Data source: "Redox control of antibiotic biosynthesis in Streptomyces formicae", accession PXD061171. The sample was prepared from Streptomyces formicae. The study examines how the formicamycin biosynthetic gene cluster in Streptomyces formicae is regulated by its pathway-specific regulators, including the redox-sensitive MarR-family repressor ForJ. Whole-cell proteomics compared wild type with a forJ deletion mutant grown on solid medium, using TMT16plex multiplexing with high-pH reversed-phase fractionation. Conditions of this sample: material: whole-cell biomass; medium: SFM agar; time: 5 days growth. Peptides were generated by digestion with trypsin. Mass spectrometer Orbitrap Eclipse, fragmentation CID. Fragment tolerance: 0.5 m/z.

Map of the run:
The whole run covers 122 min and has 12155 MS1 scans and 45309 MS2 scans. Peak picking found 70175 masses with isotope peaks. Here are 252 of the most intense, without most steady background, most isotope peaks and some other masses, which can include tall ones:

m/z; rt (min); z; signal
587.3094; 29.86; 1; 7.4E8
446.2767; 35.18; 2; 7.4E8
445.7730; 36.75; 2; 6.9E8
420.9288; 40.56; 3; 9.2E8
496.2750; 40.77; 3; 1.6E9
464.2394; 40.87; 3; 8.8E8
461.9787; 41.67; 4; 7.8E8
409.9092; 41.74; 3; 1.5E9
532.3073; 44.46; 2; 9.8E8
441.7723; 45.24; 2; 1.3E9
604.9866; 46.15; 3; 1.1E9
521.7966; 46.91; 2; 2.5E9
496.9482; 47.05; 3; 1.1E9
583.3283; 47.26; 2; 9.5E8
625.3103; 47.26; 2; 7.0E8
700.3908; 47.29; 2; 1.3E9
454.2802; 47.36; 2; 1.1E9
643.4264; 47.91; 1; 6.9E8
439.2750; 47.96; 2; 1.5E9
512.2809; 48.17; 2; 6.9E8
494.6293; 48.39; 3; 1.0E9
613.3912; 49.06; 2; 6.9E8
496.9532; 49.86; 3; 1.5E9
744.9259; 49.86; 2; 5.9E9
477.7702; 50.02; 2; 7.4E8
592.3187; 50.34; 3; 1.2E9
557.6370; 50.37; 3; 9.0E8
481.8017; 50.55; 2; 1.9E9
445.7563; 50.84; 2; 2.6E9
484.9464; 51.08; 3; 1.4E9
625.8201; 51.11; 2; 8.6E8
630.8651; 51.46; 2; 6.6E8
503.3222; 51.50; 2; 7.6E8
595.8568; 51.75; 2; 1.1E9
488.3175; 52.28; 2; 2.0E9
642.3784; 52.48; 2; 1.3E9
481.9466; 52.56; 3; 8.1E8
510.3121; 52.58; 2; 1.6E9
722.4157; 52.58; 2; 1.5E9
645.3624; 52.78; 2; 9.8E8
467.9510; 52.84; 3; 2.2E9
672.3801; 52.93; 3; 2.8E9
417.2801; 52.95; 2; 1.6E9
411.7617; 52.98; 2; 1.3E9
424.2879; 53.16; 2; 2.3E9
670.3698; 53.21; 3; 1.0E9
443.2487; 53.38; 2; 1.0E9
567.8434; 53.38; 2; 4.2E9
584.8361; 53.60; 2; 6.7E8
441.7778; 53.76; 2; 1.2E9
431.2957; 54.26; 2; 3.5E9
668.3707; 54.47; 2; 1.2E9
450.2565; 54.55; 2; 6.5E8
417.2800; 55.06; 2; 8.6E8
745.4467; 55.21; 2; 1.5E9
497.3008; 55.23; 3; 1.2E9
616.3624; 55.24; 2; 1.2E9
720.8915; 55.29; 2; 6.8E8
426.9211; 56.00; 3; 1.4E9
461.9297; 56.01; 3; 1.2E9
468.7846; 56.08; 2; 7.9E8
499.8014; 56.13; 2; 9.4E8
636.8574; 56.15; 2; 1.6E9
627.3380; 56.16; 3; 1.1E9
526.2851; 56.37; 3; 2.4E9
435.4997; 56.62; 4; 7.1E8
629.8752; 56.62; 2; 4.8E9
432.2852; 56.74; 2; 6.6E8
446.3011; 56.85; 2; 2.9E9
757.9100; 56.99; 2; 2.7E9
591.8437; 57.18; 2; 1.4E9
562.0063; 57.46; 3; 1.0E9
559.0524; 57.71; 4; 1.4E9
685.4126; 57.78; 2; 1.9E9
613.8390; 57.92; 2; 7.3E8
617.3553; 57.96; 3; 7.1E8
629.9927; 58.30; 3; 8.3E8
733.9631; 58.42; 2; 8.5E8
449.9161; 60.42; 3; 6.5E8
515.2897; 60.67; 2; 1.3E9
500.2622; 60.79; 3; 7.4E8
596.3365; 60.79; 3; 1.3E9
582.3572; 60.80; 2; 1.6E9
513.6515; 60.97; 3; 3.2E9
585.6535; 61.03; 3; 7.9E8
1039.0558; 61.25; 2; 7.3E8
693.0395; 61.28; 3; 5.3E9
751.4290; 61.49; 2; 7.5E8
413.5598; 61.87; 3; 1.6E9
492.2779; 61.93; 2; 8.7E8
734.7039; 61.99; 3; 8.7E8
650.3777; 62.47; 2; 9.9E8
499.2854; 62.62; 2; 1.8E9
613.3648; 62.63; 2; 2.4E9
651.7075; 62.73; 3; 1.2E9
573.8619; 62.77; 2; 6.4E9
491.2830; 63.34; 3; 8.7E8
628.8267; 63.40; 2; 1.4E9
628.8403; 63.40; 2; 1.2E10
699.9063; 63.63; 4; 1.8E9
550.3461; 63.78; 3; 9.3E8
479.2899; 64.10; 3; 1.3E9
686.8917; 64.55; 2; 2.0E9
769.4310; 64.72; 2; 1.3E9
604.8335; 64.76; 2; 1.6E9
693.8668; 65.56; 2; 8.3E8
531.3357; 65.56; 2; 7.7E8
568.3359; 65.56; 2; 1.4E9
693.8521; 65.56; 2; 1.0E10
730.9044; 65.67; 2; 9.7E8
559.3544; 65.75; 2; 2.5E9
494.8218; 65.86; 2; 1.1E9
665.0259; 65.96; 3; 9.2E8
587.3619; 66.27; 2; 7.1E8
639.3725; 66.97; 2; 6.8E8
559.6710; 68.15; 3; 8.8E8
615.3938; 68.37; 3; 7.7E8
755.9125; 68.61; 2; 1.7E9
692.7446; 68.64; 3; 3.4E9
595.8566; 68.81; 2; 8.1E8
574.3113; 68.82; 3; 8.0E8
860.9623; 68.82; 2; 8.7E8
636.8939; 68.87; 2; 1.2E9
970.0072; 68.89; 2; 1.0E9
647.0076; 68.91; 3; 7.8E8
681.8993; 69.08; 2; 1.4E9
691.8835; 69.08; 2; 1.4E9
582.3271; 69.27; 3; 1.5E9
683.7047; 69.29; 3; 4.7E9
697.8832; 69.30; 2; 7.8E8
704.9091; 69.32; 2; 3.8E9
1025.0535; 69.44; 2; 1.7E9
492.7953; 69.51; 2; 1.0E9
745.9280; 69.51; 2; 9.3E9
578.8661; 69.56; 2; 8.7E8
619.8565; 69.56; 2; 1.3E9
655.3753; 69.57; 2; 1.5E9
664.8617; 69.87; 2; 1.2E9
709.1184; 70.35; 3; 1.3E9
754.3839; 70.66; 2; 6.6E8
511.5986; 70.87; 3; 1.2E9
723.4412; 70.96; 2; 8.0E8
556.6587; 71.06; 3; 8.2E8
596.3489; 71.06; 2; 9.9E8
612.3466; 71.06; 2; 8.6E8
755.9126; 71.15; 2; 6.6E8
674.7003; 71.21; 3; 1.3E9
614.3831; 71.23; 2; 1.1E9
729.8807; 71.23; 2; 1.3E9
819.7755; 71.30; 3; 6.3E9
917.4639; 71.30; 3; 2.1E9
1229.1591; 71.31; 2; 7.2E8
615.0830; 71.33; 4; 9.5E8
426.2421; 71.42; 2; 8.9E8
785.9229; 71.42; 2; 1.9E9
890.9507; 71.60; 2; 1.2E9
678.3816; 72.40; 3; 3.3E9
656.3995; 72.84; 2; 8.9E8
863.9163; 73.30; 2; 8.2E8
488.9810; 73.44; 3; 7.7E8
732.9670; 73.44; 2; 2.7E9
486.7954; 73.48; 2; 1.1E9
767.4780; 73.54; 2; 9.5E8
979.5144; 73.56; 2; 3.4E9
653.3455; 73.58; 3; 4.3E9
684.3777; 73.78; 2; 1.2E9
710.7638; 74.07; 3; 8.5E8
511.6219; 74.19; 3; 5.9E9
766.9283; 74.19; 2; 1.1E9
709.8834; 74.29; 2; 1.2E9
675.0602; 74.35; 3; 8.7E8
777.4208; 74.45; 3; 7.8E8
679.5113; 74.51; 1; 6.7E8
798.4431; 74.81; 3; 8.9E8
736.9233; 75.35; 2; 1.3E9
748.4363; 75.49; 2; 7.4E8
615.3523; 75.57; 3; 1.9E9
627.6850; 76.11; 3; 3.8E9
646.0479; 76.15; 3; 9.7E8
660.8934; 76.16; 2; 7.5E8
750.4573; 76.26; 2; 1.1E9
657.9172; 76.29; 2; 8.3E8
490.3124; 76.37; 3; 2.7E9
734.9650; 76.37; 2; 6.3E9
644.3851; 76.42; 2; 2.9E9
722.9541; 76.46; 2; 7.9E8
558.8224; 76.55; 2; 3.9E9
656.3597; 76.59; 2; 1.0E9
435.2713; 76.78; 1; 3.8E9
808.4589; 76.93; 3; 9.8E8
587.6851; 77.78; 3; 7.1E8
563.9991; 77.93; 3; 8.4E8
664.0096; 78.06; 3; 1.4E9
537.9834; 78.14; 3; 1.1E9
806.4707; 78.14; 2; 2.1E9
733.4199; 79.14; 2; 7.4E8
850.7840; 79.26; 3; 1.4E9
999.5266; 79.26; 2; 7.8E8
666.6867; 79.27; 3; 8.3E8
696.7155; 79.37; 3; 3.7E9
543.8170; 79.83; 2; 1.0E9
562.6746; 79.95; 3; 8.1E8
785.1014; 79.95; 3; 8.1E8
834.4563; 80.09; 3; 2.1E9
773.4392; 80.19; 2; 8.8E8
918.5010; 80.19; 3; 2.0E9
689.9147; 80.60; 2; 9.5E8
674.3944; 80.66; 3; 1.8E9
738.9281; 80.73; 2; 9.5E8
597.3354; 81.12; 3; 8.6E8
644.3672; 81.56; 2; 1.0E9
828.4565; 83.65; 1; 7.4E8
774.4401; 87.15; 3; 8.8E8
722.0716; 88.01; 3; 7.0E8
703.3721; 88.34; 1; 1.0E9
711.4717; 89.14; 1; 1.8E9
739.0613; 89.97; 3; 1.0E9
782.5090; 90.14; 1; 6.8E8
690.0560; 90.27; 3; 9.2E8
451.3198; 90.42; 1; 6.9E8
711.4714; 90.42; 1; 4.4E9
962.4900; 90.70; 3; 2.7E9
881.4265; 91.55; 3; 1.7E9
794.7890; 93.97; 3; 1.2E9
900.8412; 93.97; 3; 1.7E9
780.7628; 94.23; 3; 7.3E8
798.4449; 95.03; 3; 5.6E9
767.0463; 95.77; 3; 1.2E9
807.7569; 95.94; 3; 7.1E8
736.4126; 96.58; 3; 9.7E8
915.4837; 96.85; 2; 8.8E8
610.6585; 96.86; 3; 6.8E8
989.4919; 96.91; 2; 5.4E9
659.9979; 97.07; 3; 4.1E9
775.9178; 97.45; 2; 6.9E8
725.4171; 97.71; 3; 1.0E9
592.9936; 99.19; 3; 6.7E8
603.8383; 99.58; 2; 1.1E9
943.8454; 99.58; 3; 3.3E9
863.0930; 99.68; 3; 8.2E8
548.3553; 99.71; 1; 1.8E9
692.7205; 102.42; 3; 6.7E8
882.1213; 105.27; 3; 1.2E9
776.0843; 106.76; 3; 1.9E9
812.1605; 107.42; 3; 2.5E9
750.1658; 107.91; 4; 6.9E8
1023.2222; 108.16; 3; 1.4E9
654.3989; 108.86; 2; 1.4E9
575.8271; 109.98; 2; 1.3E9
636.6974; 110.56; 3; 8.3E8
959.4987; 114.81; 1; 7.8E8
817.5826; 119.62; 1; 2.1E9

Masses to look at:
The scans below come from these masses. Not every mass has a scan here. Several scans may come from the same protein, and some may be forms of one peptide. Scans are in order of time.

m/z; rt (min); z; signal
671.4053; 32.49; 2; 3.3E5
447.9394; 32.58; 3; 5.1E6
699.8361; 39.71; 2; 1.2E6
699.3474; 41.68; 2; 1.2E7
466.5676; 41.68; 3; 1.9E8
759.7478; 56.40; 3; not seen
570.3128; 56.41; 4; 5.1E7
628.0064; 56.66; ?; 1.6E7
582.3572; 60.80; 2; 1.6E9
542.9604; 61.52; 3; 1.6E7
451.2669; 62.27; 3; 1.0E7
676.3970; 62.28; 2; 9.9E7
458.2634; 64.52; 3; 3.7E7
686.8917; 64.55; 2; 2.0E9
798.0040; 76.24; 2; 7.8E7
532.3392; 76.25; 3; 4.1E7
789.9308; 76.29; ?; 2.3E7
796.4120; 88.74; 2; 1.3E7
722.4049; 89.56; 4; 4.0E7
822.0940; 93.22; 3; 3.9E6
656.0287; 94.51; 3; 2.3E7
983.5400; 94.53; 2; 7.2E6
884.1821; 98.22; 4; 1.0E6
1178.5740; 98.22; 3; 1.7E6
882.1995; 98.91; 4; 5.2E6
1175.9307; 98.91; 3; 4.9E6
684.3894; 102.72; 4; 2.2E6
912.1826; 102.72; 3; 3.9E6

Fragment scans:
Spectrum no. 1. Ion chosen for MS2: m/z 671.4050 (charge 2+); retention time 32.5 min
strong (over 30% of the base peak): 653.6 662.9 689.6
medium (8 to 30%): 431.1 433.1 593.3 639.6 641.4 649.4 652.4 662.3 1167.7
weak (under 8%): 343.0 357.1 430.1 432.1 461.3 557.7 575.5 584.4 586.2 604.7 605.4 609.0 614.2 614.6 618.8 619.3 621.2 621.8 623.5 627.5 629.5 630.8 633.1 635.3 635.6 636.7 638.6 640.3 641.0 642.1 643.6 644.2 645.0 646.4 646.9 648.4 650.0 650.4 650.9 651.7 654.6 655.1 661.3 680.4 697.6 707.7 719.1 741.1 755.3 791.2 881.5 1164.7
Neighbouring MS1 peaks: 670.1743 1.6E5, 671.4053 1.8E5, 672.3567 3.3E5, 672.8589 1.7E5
Fragment matches: 586.2 = y6, 881.5 = y9 +GHT, 461.3 = b1 +(+304.21)-R, 1167.7 = b9, 357.1 = y4-NH3, 627.5 = a3, 662.3 = precursor-H2O++
First choice: (+304.21)-RGHTVLAGAR
Conf.: 0.90
Source protein: Short-chain dehydrogenase/reductase SDR (KY5_0701, A0A291Q1X7)

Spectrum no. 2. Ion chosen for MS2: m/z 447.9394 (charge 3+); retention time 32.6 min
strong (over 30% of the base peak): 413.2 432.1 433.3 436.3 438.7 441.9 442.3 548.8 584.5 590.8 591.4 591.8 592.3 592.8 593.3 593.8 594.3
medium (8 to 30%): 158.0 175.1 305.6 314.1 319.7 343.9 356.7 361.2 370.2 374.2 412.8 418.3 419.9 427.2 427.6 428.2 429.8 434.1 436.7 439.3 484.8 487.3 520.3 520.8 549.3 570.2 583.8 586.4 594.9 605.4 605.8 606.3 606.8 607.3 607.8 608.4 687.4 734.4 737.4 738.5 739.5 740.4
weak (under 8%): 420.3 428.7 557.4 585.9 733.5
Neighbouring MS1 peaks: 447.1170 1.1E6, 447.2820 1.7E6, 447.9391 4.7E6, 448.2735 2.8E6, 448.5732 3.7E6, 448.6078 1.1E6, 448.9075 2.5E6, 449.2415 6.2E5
Fragment matches: 175.1 = y1 +R, 374.2 = y4 +AGA, 487.3 = y5 +L, 586.4 = y6 +V, 687.4 = y7 +T, 413.2 = y8++ +H, 428.2 = b5++, 484.8 = b6++ +L, 520.3 = b7++ +A, 548.8 = b8++ +G, 584.5 = b9++ +A, 442.3 = precursor-H2O+++
First choice: (+304.21)-RGHTVLAGAR
Conf.: 0.99
Source protein: Short-chain dehydrogenase/reductase SDR (KY5_0701, A0A291Q1X7)

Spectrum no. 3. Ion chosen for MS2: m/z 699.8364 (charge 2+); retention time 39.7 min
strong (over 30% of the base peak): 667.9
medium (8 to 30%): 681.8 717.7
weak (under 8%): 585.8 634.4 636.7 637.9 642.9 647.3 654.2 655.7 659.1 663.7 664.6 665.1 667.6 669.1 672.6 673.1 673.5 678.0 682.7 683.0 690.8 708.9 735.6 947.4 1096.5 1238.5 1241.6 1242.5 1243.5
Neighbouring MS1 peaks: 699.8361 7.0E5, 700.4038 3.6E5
Fragment matches: 667.6 = b4, 690.8 = precursor-H2O++
First choice: (+304.21)-M(+15.99)AGSSYGSYR
Conf.: 0.60
Source protein: FO synthase (KY5_3501c, A0A291Q9Z5), if the peptide is right

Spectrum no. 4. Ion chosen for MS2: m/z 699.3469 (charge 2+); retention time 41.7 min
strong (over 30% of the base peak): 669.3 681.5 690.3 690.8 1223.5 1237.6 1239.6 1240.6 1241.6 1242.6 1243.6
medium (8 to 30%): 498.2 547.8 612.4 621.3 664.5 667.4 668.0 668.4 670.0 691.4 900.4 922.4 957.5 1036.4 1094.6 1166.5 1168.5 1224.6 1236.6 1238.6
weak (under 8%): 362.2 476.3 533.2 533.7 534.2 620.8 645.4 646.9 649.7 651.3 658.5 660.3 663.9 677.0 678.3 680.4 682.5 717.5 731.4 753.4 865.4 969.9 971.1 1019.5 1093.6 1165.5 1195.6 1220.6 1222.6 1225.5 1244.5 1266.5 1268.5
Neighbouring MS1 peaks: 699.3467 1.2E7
Fragment matches: 498.2 = y4, 645.4 = y5 +F, 865.4 = y7 +YG, 922.4 = y8 +G, 1036.4 = y9 +N, 362.2 = b1 +(+304.21)-G, 476.3 = b2 +N, 533.2 = b3 +G, 753.4 = b5 +YG, 900.4 = b6 +F, 957.5 = b7 +G, 1094.6 = b8 +H, 547.8 = b8++, 1223.5 = b9 +E, 612.4 = b9++, 1019.5 = y9-NH3, 678.3 = b4-H2O, 1195.6 = a9, 690.8 = precursor-H2O++, 1224.6 = b9 iso1
First choice: (+304.21)-GNGYGFGHER
Conf.: 0.99
Source protein: Alanine racemase N-terminal domain-containing protein (KY5_4040, A0A291QBW1)

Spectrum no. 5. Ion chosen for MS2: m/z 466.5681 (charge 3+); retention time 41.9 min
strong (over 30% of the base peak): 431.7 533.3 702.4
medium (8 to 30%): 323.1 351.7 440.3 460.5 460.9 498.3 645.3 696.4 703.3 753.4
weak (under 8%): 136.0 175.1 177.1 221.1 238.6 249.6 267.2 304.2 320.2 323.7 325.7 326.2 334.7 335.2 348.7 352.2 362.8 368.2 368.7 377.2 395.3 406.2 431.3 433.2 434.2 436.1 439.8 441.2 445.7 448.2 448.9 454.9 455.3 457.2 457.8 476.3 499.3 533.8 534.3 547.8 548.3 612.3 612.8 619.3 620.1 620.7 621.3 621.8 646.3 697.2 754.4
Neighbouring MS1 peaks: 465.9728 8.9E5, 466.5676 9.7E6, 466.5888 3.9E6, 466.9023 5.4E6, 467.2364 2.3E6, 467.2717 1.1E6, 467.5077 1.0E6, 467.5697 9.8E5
Same neutral mass as scan 4, in a different charge state and at about the same time. Shared peaks include scan 4's b2, b3, b5, b8++, b9++, y4 and y5.
Fragment matches: 175.1 = y1 +R, 304.2 = y2 +E, 498.3 = y4 +GH, 645.3 = y5 +F, 323.1 = y5++, 702.4 = y6 +G, 351.7 = y6++, 433.2 = y7++ +Y, 476.3 = b2 +(+304.21)-GN, 533.3 = b3 +G, 696.4 = b4 +Y, 753.4 = b5 +G, 377.2 = b5++, 547.8 = b8++ +FGH, 612.3 = b9++ +E, 460.9 = precursor-H2O+++, 136.0 = immonium Y, 499.3 = y4 iso1, 646.3 = y5 iso1, 697.2 = b4 iso1, 703.3 = y6 iso1, 754.4 = b5 iso1
First choice: (+304.21)-GNGYGFGHER
Conf.: 0.99
Source protein: Alanine racemase N-terminal domain-containing protein (KY5_4040, A0A291QBW1)

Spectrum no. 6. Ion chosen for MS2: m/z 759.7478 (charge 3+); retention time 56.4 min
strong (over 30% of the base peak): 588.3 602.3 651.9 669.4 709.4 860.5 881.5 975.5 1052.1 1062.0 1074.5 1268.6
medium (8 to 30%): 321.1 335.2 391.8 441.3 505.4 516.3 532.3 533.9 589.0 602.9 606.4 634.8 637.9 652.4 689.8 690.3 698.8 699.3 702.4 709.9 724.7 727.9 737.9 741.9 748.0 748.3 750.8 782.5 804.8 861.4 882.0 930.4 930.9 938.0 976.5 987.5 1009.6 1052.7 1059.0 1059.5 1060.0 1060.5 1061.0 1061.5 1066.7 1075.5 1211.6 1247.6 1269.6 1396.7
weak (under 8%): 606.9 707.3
Fragment matches: 516.3 = y4, 702.4 = y6 +GE, 860.5 = y8 +GT, 975.5 = y9 +D, 1074.5 = y10 +V, 1211.6 = y11 +H, 606.4 = y11++, 1268.6 = y12 +G, 634.8 = y12++, 1396.7 = y13 +Q, 698.8 = y13++, 748.3 = y14++ +V, 804.8 = y15++ +I, 930.4 = y18++ +GGH, 532.3 = b3 +(+304.21)-LGG, 669.4 = b4 +H, 335.2 = b4++, 782.5 = b5 +I, 391.8 = b5++, 441.3 = b6++ +V, 1009.6 = b7 +Q, 505.4 = b7++, 1066.7 = b8 +G, 533.9 = b8++, 602.3 = b9++ +H, 651.9 = b10++ +V, 709.4 = b11++ +D, 737.9 = b12++ +G, 588.3 = b15+++ +TGE, 938.0 = b16++ +I, 987.5 = b17++ +V, 1052.1 = b18++ +E, 881.5 = b15++ or b6, 861.4 = y8 iso1, 976.5 = y9 iso1, 1075.5 = y10 iso1, 1269.6 = y12 iso1
First choice: (+304.21)-LGGHIVQGHVDGTGEIVER
Conf.: 0.99
Source protein: Riboflavin synthase (KY5_1193c, A0A291Q3A3)

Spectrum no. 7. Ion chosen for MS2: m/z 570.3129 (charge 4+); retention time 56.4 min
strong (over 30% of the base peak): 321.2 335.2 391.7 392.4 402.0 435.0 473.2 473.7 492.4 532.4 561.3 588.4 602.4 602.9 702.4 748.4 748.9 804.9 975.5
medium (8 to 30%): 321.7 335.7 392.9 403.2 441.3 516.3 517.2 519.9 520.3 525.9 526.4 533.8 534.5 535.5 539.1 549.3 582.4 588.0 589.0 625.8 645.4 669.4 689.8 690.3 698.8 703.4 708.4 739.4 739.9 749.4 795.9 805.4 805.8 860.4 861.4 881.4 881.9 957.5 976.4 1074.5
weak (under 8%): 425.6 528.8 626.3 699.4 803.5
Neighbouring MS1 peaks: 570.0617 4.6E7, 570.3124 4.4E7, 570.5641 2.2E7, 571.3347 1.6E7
Fragment matches: 403.2 = y3 +VER, 516.3 = y4 +I, 645.4 = y5 +E, 702.4 = y6 +G, 803.5 = y7 +T, 860.4 = y8 +G, 975.5 = y9 +D, 1074.5 = y10 +V, 698.8 = y13++ +QGH, 748.4 = y14++ +V, 804.9 = y15++ +I, 532.4 = b3 +(+304.21)-LGG, 669.4 = b4 +H, 335.2 = b4++, 391.7 = b5++ +I, 441.3 = b6++ +V, 533.8 = b8++ +QG, 602.4 = b9++ +H, 435.0 = b10+++ +V, 473.2 = b11+++ +D, 492.4 = b12+++ +G, 528.8 = y10-H2O++, 625.8 = y12-H2O++ or b16+++, 703.4 = y6 iso1, 861.4 = y8 iso1, 976.4 = y9 iso1
First choice: (+304.21)-LGGHIVQGHVDGTGEIVER at M+1
Conf.: 0.99
Source protein: Riboflavin synthase (KY5_1193c, A0A291Q3A3)

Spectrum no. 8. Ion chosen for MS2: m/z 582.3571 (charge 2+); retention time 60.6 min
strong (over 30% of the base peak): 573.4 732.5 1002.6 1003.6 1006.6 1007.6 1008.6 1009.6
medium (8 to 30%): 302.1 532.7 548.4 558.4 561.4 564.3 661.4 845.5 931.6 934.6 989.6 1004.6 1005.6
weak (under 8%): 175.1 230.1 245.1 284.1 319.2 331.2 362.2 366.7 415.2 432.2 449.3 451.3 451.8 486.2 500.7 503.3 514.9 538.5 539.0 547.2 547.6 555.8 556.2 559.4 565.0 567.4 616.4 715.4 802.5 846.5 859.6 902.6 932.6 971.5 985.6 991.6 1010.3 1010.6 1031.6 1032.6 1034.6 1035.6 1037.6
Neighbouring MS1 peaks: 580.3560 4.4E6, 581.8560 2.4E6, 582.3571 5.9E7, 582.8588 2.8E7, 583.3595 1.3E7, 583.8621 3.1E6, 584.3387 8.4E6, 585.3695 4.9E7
Fragment matches: 175.1 = y1 +R, 319.2 = y3 +GS, 503.3 = y5 +AI, 616.4 = y6 +L, 802.5 = y8 +SV, 362.2 = b1 +(+304.21)-G, 449.3 = b2 +S, 548.4 = b3 +V, 661.4 = b4 +L, 732.5 = b5 +A, 845.5 = b6 +I, 902.6 = b7 +G, 989.6 = b8 +S, 245.1 = y2-NH3, 302.1 = y3-NH3, 415.2 = y4-NH3, 486.2 = y5-NH3, 971.5 = b8-H2O, 573.4 = precursor-H2O++, 846.5 = b6 iso1
First choice: (+304.21)-GSVLAIGSR
Conf.: 0.99
Source protein: Short-chain dehydrogenase/reductase SDR (KY5_0701, A0A291Q1X7)

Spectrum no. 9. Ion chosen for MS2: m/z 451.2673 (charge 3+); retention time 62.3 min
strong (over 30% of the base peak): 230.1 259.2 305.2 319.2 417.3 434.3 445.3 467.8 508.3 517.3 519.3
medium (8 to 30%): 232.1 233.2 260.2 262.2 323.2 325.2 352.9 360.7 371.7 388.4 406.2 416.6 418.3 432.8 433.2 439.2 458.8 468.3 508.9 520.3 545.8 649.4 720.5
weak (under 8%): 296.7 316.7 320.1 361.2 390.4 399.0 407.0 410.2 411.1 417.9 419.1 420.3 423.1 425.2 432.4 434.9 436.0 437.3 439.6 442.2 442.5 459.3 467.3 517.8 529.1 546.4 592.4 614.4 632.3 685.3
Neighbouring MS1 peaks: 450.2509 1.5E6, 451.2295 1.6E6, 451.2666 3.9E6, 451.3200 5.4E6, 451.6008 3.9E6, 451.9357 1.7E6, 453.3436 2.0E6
Fragment matches: 262.2 = y2 +SR, 319.2 = y3 +G, 418.3 = y4 +V, 519.3 = y5 +T, 632.3 = y6 +L, 316.7 = y6++, 437.3 = y9++ +LGA, 592.4 = b3 +(+304.21)-SSL, 649.4 = b4 +G, 720.5 = b5 +A, 360.7 = b5++, 417.3 = b6++ +L, 467.8 = b7++ +T, 517.3 = b8++ +V, 545.8 = b9++ +G, 614.4 = y6-H2O, 458.8 = b7-H2O++, 508.3 = b8-H2O++, 445.3 = precursor-H2O+++, 419.1 = y4 iso1, 520.3 = y5 iso1
First choice: (+304.21)-SSLGALTVGSR
Conf.: 0.99
Source protein: Riboflavin synthase (KY5_1193c, A0A291Q3A3)

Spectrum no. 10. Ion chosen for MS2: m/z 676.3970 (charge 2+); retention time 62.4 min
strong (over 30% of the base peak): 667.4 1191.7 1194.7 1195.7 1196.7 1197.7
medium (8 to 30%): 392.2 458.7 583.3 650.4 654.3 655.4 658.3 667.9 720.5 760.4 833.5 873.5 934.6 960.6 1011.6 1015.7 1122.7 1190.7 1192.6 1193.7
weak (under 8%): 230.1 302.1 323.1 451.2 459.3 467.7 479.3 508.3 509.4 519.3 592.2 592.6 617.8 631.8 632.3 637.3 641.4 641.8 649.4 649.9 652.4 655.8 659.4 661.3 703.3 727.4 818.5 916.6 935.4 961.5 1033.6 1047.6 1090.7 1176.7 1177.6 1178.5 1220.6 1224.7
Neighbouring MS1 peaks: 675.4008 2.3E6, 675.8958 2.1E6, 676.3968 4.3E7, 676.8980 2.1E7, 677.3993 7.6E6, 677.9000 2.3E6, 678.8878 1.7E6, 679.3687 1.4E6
Same neutral mass as scan 9, in a different charge state and at about the same time. Recurring here: that scan's b4, b5, y5 and y6.
Fragment matches: 519.3 = y5, 632.3 = y6 +L, 760.4 = y8 +GA, 873.5 = y9 +L, 960.6 = y10 +S, 392.2 = b1 +(+304.21)-S, 479.3 = b2 +S, 649.4 = b4 +LG, 720.5 = b5 +A, 833.5 = b6 +L, 934.6 = b7 +T, 1033.6 = b8 +V, 1090.7 = b9 +G, 1177.6 = b10 +S, 302.1 = y3-NH3, 916.6 = b7-H2O, 1015.7 = b8-H2O, 451.2 = a2, 667.4 = precursor-H2O++, 961.5 = y10 iso1, 1178.5 = b10 iso1
First choice: (+304.21)-SSLGALTVGSR
Conf.: 0.99
Source protein: Riboflavin synthase (KY5_1193c, A0A291Q3A3)

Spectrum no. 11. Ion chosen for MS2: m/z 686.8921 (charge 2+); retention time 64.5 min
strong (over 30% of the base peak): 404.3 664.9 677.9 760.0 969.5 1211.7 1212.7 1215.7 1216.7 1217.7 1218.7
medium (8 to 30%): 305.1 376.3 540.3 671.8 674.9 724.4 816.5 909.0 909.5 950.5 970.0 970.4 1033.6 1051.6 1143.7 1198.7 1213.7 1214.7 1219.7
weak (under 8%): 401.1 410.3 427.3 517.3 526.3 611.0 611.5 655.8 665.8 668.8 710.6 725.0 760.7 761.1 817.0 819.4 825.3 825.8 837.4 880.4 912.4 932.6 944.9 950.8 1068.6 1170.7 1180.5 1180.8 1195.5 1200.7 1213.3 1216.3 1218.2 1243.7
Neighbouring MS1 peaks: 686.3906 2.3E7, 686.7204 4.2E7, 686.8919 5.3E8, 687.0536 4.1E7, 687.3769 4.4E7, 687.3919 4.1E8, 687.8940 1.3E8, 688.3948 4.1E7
Fragment matches: 724.4 = y6, 912.4 = y8 +ST, 969.5 = y9 +G, 404.3 = b1 +(+304.21)-V, 837.4 = b6, 950.5 = b7 +L, 1051.6 = b8 +T, 1198.7 = b9 +F, 305.1 = y2-NH3, 819.4 = b6-H2O, 932.6 = b7-H2O, 1033.6 = b8-H2O, 376.3 = a1, 1170.7 = a9, 677.9 = precursor-H2O++
First choice: (+304.21)-VGSTTSLTFR
Conf.: 0.99
Source protein: Ring canal kelch-like protein (KY5_0169, A0A291Q108)

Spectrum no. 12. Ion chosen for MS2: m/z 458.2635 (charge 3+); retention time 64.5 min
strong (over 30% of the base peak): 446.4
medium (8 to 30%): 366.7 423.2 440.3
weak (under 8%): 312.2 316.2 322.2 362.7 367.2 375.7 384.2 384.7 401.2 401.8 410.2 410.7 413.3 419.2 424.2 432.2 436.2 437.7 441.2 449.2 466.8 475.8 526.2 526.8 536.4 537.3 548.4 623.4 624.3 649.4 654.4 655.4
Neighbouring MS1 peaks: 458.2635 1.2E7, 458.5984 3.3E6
Fragment matches: 322.2 = y2 +FR, 423.2 = y3 +T, 536.4 = y4 +L, 623.4 = y5 +S, 475.8 = b7++, 366.7 = b5-H2O++, 410.2 = b6-H2O++, 466.8 = b7-H2O++, 424.2 = y3 iso1, 537.3 = y4 iso1, 624.3 = y5 iso1
First choice: (+304.21)-VGSTTSLTFR
Conf.: 0.90
Source protein: Ring canal kelch-like protein (KY5_0169, A0A291Q108)

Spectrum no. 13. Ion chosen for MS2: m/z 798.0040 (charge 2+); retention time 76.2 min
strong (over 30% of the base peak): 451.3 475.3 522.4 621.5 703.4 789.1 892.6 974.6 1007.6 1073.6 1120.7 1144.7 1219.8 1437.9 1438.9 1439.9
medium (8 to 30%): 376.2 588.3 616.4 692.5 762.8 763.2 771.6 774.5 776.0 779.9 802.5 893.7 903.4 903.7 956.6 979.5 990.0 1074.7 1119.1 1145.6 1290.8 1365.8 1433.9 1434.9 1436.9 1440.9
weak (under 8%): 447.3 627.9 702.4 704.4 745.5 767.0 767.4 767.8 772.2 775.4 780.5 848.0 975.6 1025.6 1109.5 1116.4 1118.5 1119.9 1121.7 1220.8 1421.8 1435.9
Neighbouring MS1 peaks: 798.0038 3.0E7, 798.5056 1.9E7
Fragment matches: 451.3 = y1 +K(+304.21), 522.4 = y2 +A, 621.5 = y3 +V, 692.5 = y4 +A, 892.6 = y6 +VT, 1007.6 = y7 +D, 1120.7 = y8 +L, 1219.8 = y9 +V, 376.2 = b1 +(+304.21)-A, 475.3 = b2 +V, 588.3 = b3 +L, 703.4 = b4 +D, 802.5 = b5 +V, 903.4 = b6 +T, 974.6 = b7 +A, 1073.6 = b8 +V, 1144.7 = b9 +A, 956.6 = b7-H2O, 447.3 = a2, 774.5 = a5, 789.1 = precursor-H2O++, 704.4 = b4 iso1, 893.7 = y6 iso1, 975.6 = b7 iso1, 1074.7 = b8 iso1, 1121.7 = y8 iso1, 1145.6 = b9 iso1, 1220.8 = y9 iso1
First choice: (+304.21)-AVLDVTAVAK(+304.21)
Conf.: 0.99
Source protein: Alanine racemase N-terminal domain-containing protein (KY5_4040, A0A291QBW1)

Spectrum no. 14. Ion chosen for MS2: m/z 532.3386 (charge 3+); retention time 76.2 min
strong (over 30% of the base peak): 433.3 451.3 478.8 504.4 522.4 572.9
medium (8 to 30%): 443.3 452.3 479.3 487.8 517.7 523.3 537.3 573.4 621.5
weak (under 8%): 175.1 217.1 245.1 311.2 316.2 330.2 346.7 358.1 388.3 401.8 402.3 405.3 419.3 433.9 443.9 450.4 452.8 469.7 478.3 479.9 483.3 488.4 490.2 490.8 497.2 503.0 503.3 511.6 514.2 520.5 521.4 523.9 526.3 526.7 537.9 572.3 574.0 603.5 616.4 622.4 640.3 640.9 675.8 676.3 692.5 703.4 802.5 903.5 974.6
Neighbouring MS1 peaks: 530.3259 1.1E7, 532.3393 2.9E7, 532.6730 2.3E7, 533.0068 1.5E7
The same neutral mass as scan 13, at another charge and at about the same time. Recurring here: that scan's b7, y1, y2 and y3.
Fragment matches: 451.3 = y1 +K(+304.21), 522.4 = y2 +A, 621.5 = y3 +V, 401.8 = b5++, 974.6 = b7 +TA, 487.8 = b7++, 537.3 = b8++ +V, 572.9 = b9++ +A, 433.3 = y1-H2O, 388.3 = y5-H2O++, 443.3 = b6-H2O++, 478.8 = b7-H2O++, 504.4 = y7++ or y2-H2O, 523.3 = y2 iso1, 622.4 = y3 iso1
First choice: (+304.21)-AVLDVTAVAK(+304.21)
Conf.: 0.99
Source protein: Alanine racemase N-terminal domain-containing protein (KY5_4040, A0A291QBW1)

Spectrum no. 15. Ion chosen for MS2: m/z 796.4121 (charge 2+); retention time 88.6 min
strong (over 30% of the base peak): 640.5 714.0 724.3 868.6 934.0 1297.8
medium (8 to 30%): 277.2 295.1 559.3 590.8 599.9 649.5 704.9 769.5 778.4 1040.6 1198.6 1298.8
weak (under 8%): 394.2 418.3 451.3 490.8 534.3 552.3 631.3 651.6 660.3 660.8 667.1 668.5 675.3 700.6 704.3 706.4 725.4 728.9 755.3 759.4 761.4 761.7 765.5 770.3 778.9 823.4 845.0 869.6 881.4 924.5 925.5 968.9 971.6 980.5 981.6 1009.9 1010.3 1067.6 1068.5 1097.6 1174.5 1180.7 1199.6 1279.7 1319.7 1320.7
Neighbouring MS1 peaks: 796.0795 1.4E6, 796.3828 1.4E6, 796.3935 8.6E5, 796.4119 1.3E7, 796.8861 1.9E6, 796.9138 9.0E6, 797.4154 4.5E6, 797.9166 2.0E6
Fragment matches: 295.1 = y2 +EF, 394.2 = y3 +V, 552.3 = y5 +GT, 724.3 = y7 +GD, 823.4 = y8 +V, 924.5 = y9 +T, 1174.5 = y11 +SY, 418.3 = b1 +(+304.21)-L, 668.5 = b3 +SY, 769.5 = b4 +T, 868.6 = b5 +V, 925.5 = b6 +G, 1040.6 = b7 +D, 1097.6 = b8 +G, 1198.6 = b9 +T, 1297.8 = b10 +V, 277.2 = y2-H2O, 534.3 = y5-H2O, 706.4 = y7-H2O, 1180.7 = b9-H2O, 1279.7 = b10-H2O, 640.5 = a3, 725.4 = y7 iso1, 770.3 = b4 iso1, 869.6 = b5 iso1, 1199.6 = b9 iso1, 1298.8 = b10 iso1
First choice: (+304.21)-LSYTVGDGTVEF
Conf.: 0.99
Source protein: cAMP-binding proteins-catabolite gene activator and regulatory subunit of cAMP-dependent protein kinase (KY5_0683, A0A291Q1T7)

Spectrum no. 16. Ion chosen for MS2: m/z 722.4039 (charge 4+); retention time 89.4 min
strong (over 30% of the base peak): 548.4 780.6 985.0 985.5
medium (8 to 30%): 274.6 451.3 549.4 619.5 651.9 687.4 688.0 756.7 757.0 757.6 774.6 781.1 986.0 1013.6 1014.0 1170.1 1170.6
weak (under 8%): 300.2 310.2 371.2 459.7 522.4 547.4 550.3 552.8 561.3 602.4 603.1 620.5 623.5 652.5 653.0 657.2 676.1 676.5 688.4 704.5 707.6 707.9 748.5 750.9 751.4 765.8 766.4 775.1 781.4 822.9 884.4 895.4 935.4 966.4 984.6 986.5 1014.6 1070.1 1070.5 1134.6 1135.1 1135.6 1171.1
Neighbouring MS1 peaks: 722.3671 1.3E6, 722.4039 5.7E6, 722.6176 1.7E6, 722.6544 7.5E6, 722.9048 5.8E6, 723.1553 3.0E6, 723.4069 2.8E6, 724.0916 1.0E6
Fragment matches: 451.3 = y1 +K(+304.21), 548.4 = y2 +P, 274.6 = y2++, 619.5 = y3 +A, 748.5 = y4 +E, 757.6 = y13++, 651.9 = b10++, 687.4 = b11++ +A, 985.5 = b18++, 1013.6 = b19++ +G, 1070.1 = b20++ +L, 1134.6 = b21++ +E, 1170.6 = b22++ +A, 549.4 = y2 iso1, 620.5 = y3 iso1
First choice: (+304.21)-AASDGWLVVVAGGTSHGVGLEAPK(+304.21)
Conf.: 0.90
Source protein: Alanine racemase N-terminal domain-containing protein (KY5_4040, A0A291QBW1)

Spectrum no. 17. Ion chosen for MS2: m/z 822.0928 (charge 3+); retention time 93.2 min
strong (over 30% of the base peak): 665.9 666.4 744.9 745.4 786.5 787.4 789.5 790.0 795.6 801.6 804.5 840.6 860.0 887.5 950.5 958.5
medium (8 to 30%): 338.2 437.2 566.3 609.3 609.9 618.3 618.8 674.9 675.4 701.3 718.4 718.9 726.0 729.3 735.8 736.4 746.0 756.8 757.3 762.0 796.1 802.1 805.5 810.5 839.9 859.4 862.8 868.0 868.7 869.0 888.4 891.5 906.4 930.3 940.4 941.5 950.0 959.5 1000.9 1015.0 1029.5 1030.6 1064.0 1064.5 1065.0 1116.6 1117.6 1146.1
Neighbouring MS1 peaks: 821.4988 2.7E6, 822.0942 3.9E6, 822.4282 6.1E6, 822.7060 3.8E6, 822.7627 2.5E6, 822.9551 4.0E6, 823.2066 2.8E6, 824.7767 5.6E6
Fragment matches: 338.2 = y2 +YR, 437.2 = y3 +V, 566.3 = y4 +E, 729.3 = y5 +Y, 786.5 = y6 +G, 887.5 = y7 +T, 958.5 = y8 +A, 1029.5 = y9 +A, 1116.6 = y10 +S, 665.9 = y12++ +TL, 804.5 = b5, 891.5 = b6 +S, 675.4 = b10++, 718.4 = b11++ +S, 789.5 = b13++ +AA, 839.9 = b14++ +T, 868.7 = b15++ +G, 950.0 = b16++ +Y, 1064.5 = b18++ +EV, 940.4 = y8-H2O, 744.9 = b12-H2O++, 805.5 = b5 iso1, 888.4 = y7 iso1, 1030.6 = y9 iso1, 1117.6 = y10 iso1
First choice: (+304.21)-EAVSLSWGTLSAATGYEVYR
Conf.: 0.99
Source protein: Ring canal kelch-like protein (KY5_0169, A0A291Q108)

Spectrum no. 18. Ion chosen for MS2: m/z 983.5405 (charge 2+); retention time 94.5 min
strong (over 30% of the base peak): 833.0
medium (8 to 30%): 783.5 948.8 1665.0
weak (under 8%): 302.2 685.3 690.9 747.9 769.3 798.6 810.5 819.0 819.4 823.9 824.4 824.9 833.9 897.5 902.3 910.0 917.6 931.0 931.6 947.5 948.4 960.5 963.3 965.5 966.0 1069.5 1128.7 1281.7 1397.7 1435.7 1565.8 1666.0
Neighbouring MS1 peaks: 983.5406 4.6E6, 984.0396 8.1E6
Fragment matches: 302.2 = y2 +PW, 1281.7 = y12, 798.6 = b5, 1128.7 = b9, 690.9 = b11++ +HD, 783.5 = b13++ +NA, 1665.0 = b14 +V, 833.0 = b14++, 965.5 = y9-NH3, 823.9 = b14-H2O++, 1666.0 = b14 iso1
First choice: (+304.21)-GPLLIVSGSHDNAVPW
Conf.: 0.99
Source protein: AB hydrolase-1 domain-containing protein (KY5_7690c, A0A291QMC4)

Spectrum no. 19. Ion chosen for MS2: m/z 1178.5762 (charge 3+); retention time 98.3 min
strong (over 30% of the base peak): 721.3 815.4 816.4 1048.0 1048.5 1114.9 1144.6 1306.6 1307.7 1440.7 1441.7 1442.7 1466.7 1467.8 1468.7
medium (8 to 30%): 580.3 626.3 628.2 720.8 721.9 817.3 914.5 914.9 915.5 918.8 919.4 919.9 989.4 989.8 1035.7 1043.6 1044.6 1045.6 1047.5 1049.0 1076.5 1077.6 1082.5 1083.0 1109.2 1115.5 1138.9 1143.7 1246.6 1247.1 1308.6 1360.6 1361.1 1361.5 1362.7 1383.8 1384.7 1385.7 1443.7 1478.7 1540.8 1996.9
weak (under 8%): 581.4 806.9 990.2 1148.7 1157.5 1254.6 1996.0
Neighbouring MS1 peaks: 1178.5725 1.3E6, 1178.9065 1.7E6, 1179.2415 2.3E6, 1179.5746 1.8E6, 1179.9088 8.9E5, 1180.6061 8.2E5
Fragment matches: 815.4 = y7, 914.5 = y8 +V, 1043.6 = y9 +E, 1383.8 = y12 +PGW, 1440.7 = y13 +G, 721.3 = y13++, 1114.9 = y21++, 580.3 = b3 +(+304.21)-FGA, 1044.6 = b7, 1143.7 = b8 +V, 1306.6 = b9 +Y, 1466.7 = b10 +C(+57.02), 1047.5 = b17++, 1076.5 = b18++ +G, 1360.6 = b23++, 581.4 = b3 iso1, 1045.6 = b7 iso1
First choice: (+304.21)-FGAPYGFVYC(+57.02)PADSSAVGPGWEVPVEEVSR
Conf.: 0.90
Source protein: Short-chain dehydrogenase/reductase SDR (KY5_0701, A0A291Q1X7)

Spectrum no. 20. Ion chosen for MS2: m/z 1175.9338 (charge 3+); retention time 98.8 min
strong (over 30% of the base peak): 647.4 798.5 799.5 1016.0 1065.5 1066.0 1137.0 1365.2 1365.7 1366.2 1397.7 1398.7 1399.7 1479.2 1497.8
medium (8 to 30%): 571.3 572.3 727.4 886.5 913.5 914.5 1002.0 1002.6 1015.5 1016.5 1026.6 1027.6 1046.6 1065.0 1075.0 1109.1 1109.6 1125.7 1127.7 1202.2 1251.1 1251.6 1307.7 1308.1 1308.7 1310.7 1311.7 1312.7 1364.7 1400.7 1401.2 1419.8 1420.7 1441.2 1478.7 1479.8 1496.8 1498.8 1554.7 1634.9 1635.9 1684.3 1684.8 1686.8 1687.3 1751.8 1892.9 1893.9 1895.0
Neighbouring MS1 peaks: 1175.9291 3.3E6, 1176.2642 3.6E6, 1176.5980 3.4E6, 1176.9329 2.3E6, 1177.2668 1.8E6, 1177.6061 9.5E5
Fragment matches: 571.3 = y5, 727.4 = y6 +R, 798.5 = y7 +A, 913.5 = y8 +D, 1026.6 = y9 +L, 1125.7 = y10 +V, 1310.7 = y12 +GQ, 1397.7 = y13 +S, 1496.8 = y14 +V, 647.4 = b3 +(+304.21)-DNL, 886.5 = b6 +PAA, 1046.6 = b7 +C(+57.02), 1419.8 = b10 +FLL, 1892.9 = b15, 1015.5 = b16++ +H, 1065.5 = b17++ +V, 1137.0 = b19++ +SG, 1251.1 = b21++ +QV, 1307.7 = b22++ +L, 1365.2 = b23++ +D, 1479.8 = y14-NH3, 1311.7 = y24-H2O++, 799.5 = y7 iso1, 1027.6 = y9 iso1, 1420.7 = b10 iso1
First choice: (+304.21)-DNLPAAC(+57.02)FLLSEDAAHVSGQVLDARPPAWT
Conf.: 0.99
Source protein: Short-chain dehydrogenase/reductase SDR (KY5_0701, A0A291Q1X7)

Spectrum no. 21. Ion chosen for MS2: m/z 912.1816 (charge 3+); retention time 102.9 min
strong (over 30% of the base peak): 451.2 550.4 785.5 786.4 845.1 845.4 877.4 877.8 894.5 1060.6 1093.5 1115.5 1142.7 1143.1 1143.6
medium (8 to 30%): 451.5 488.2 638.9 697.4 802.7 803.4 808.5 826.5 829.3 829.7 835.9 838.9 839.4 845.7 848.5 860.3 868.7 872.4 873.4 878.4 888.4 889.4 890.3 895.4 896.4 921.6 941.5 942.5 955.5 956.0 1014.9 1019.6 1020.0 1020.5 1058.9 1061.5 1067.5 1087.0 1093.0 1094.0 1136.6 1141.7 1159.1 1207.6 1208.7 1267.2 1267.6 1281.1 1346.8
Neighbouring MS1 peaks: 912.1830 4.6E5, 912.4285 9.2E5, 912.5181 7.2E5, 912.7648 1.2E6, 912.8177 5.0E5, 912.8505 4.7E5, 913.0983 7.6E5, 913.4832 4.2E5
Fragment matches: 451.2 = y1 +K(+304.21), 550.4 = y2 +V, 697.4 = y3 +F, 826.5 = y4 +E, 941.5 = y5 +D, 1141.7 = y7 +TV, 808.5 = b5, 921.6 = b6 +L, 638.9 = b9++ +PEE, 848.5 = b13++, 1019.6 = b16++ +VDE, 1093.5 = b17++ +F, 1142.7 = b18++ +V
First choice: (+304.21)-HGLPVLPEEIGFTVDEFVK(+304.21)
Conf.: 0.99
Source protein: Glycerol dehydrogenase (KY5_7128, A0A291QKV7)

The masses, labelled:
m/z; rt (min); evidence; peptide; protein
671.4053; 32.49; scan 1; (+304.21)-RGHTVLAGAR; Short-chain dehydrogenase/reductase SDR (A0A291Q1X7)
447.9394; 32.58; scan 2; (+304.21)-RGHTVLAGAR; Short-chain dehydrogenase/reductase SDR (A0A291Q1X7)
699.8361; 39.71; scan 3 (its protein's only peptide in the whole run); (+304.21)-M(+15.99)AGSSYGSYR (uncertain); FO synthase (A0A291Q9Z5), if the peptide is right (rests on one peptide)
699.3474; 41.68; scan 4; (+304.21)-GNGYGFGHER; Alanine racemase N-terminal domain-containing protein (A0A291QBW1)
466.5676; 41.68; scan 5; (+304.21)-GNGYGFGHER; Alanine racemase N-terminal domain-containing protein (A0A291QBW1)
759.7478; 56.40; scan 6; (+304.21)-LGGHIVQGHVDGTGEIVER; Riboflavin synthase (A0A291Q3A3)
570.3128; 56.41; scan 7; (+304.21)-LGGHIVQGHVDGTGEIVER at M+1; Riboflavin synthase (A0A291Q3A3)
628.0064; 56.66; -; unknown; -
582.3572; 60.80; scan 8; (+304.21)-GSVLAIGSR; Short-chain dehydrogenase/reductase SDR (A0A291Q1X7)
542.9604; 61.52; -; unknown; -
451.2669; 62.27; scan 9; (+304.21)-SSLGALTVGSR; Riboflavin synthase (A0A291Q3A3)
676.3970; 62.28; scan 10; (+304.21)-SSLGALTVGSR; Riboflavin synthase (A0A291Q3A3)
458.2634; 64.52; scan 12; (+304.21)-VGSTTSLTFR; Ring canal kelch-like protein (A0A291Q108)
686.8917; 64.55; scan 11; (+304.21)-VGSTTSLTFR; Ring canal kelch-like protein (A0A291Q108)
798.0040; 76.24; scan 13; (+304.21)-AVLDVTAVAK(+304.21); Alanine racemase N-terminal domain-containing protein (A0A291QBW1)
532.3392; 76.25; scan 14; (+304.21)-AVLDVTAVAK(+304.21); Alanine racemase N-terminal domain-containing protein (A0A291QBW1)
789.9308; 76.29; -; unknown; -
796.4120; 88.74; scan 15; (+304.21)-LSYTVGDGTVEF; cAMP-binding proteins-catabolite gene activator and regulatory subunit of cAMP-dependent protein kinase (A0A291Q1T7)
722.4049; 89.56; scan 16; (+304.21)-AASDGWLVVVAGGTSHGVGLEAPK(+304.21); Alanine racemase N-terminal domain-containing protein (A0A291QBW1)
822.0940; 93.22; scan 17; (+304.21)-EAVSLSWGTLSAATGYEVYR; Ring canal kelch-like protein (A0A291Q108)
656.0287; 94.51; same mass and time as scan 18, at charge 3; (+304.21)-GPLLIVSGSHDNAVPW; AB hydrolase-1 domain-containing protein (A0A291QMC4)
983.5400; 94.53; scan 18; (+304.21)-GPLLIVSGSHDNAVPW; AB hydrolase-1 domain-containing protein (A0A291QMC4)
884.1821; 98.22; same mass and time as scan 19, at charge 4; (+304.21)-FGAPYGFVYC(+57.02)PADSSAVGPGWEVPVEEVSR; Short-chain dehydrogenase/reductase SDR (A0A291Q1X7)
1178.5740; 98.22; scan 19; (+304.21)-FGAPYGFVYC(+57.02)PADSSAVGPGWEVPVEEVSR; Short-chain dehydrogenase/reductase SDR (A0A291Q1X7)
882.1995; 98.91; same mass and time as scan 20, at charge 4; (+304.21)-DNLPAAC(+57.02)FLLSEDAAHVSGQVLDARPPAWT; Short-chain dehydrogenase/reductase SDR (A0A291Q1X7)
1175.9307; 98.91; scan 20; (+304.21)-DNLPAAC(+57.02)FLLSEDAAHVSGQVLDARPPAWT; Short-chain dehydrogenase/reductase SDR (A0A291Q1X7)
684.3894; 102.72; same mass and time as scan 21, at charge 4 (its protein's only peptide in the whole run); (+304.21)-HGLPVLPEEIGFTVDEFVK(+304.21); Glycerol dehydrogenase (A0A291QKV7) (rests on one peptide)
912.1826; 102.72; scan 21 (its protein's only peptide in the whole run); (+304.21)-HGLPVLPEEIGFTVDEFVK(+304.21); Glycerol dehydrogenase (A0A291QKV7) (rests on one peptide)

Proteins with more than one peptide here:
- Scans 1, 2, 8, 19 and 20: 4 peptides of Short-chain dehydrogenase/reductase SDR (KY5_0701, A0A291Q1X7). These scans cover residues 26-35, 67-96, 122-130 and 204-233 of its 233 residues.
- Scans 4, 5, 13, 14 and 16: 3 peptides of Alanine racemase N-terminal domain-containing protein (KY5_4040, A0A291QBW1). These scans cover residues 32-41, 221-230 and 241-264 of its 343 residues.
- Scans 6, 7, 9 and 10: 2 peptides of Riboflavin synthase (KY5_1193c, A0A291Q3A3). These scans cover residues 70-80 and 93-111 of its 206 residues.
- Scans 11, 12 and 17: 2 peptides of Ring canal kelch-like protein (KY5_0169, A0A291Q108). These scans cover residues 69-88 and 198-207 of its 445 residues.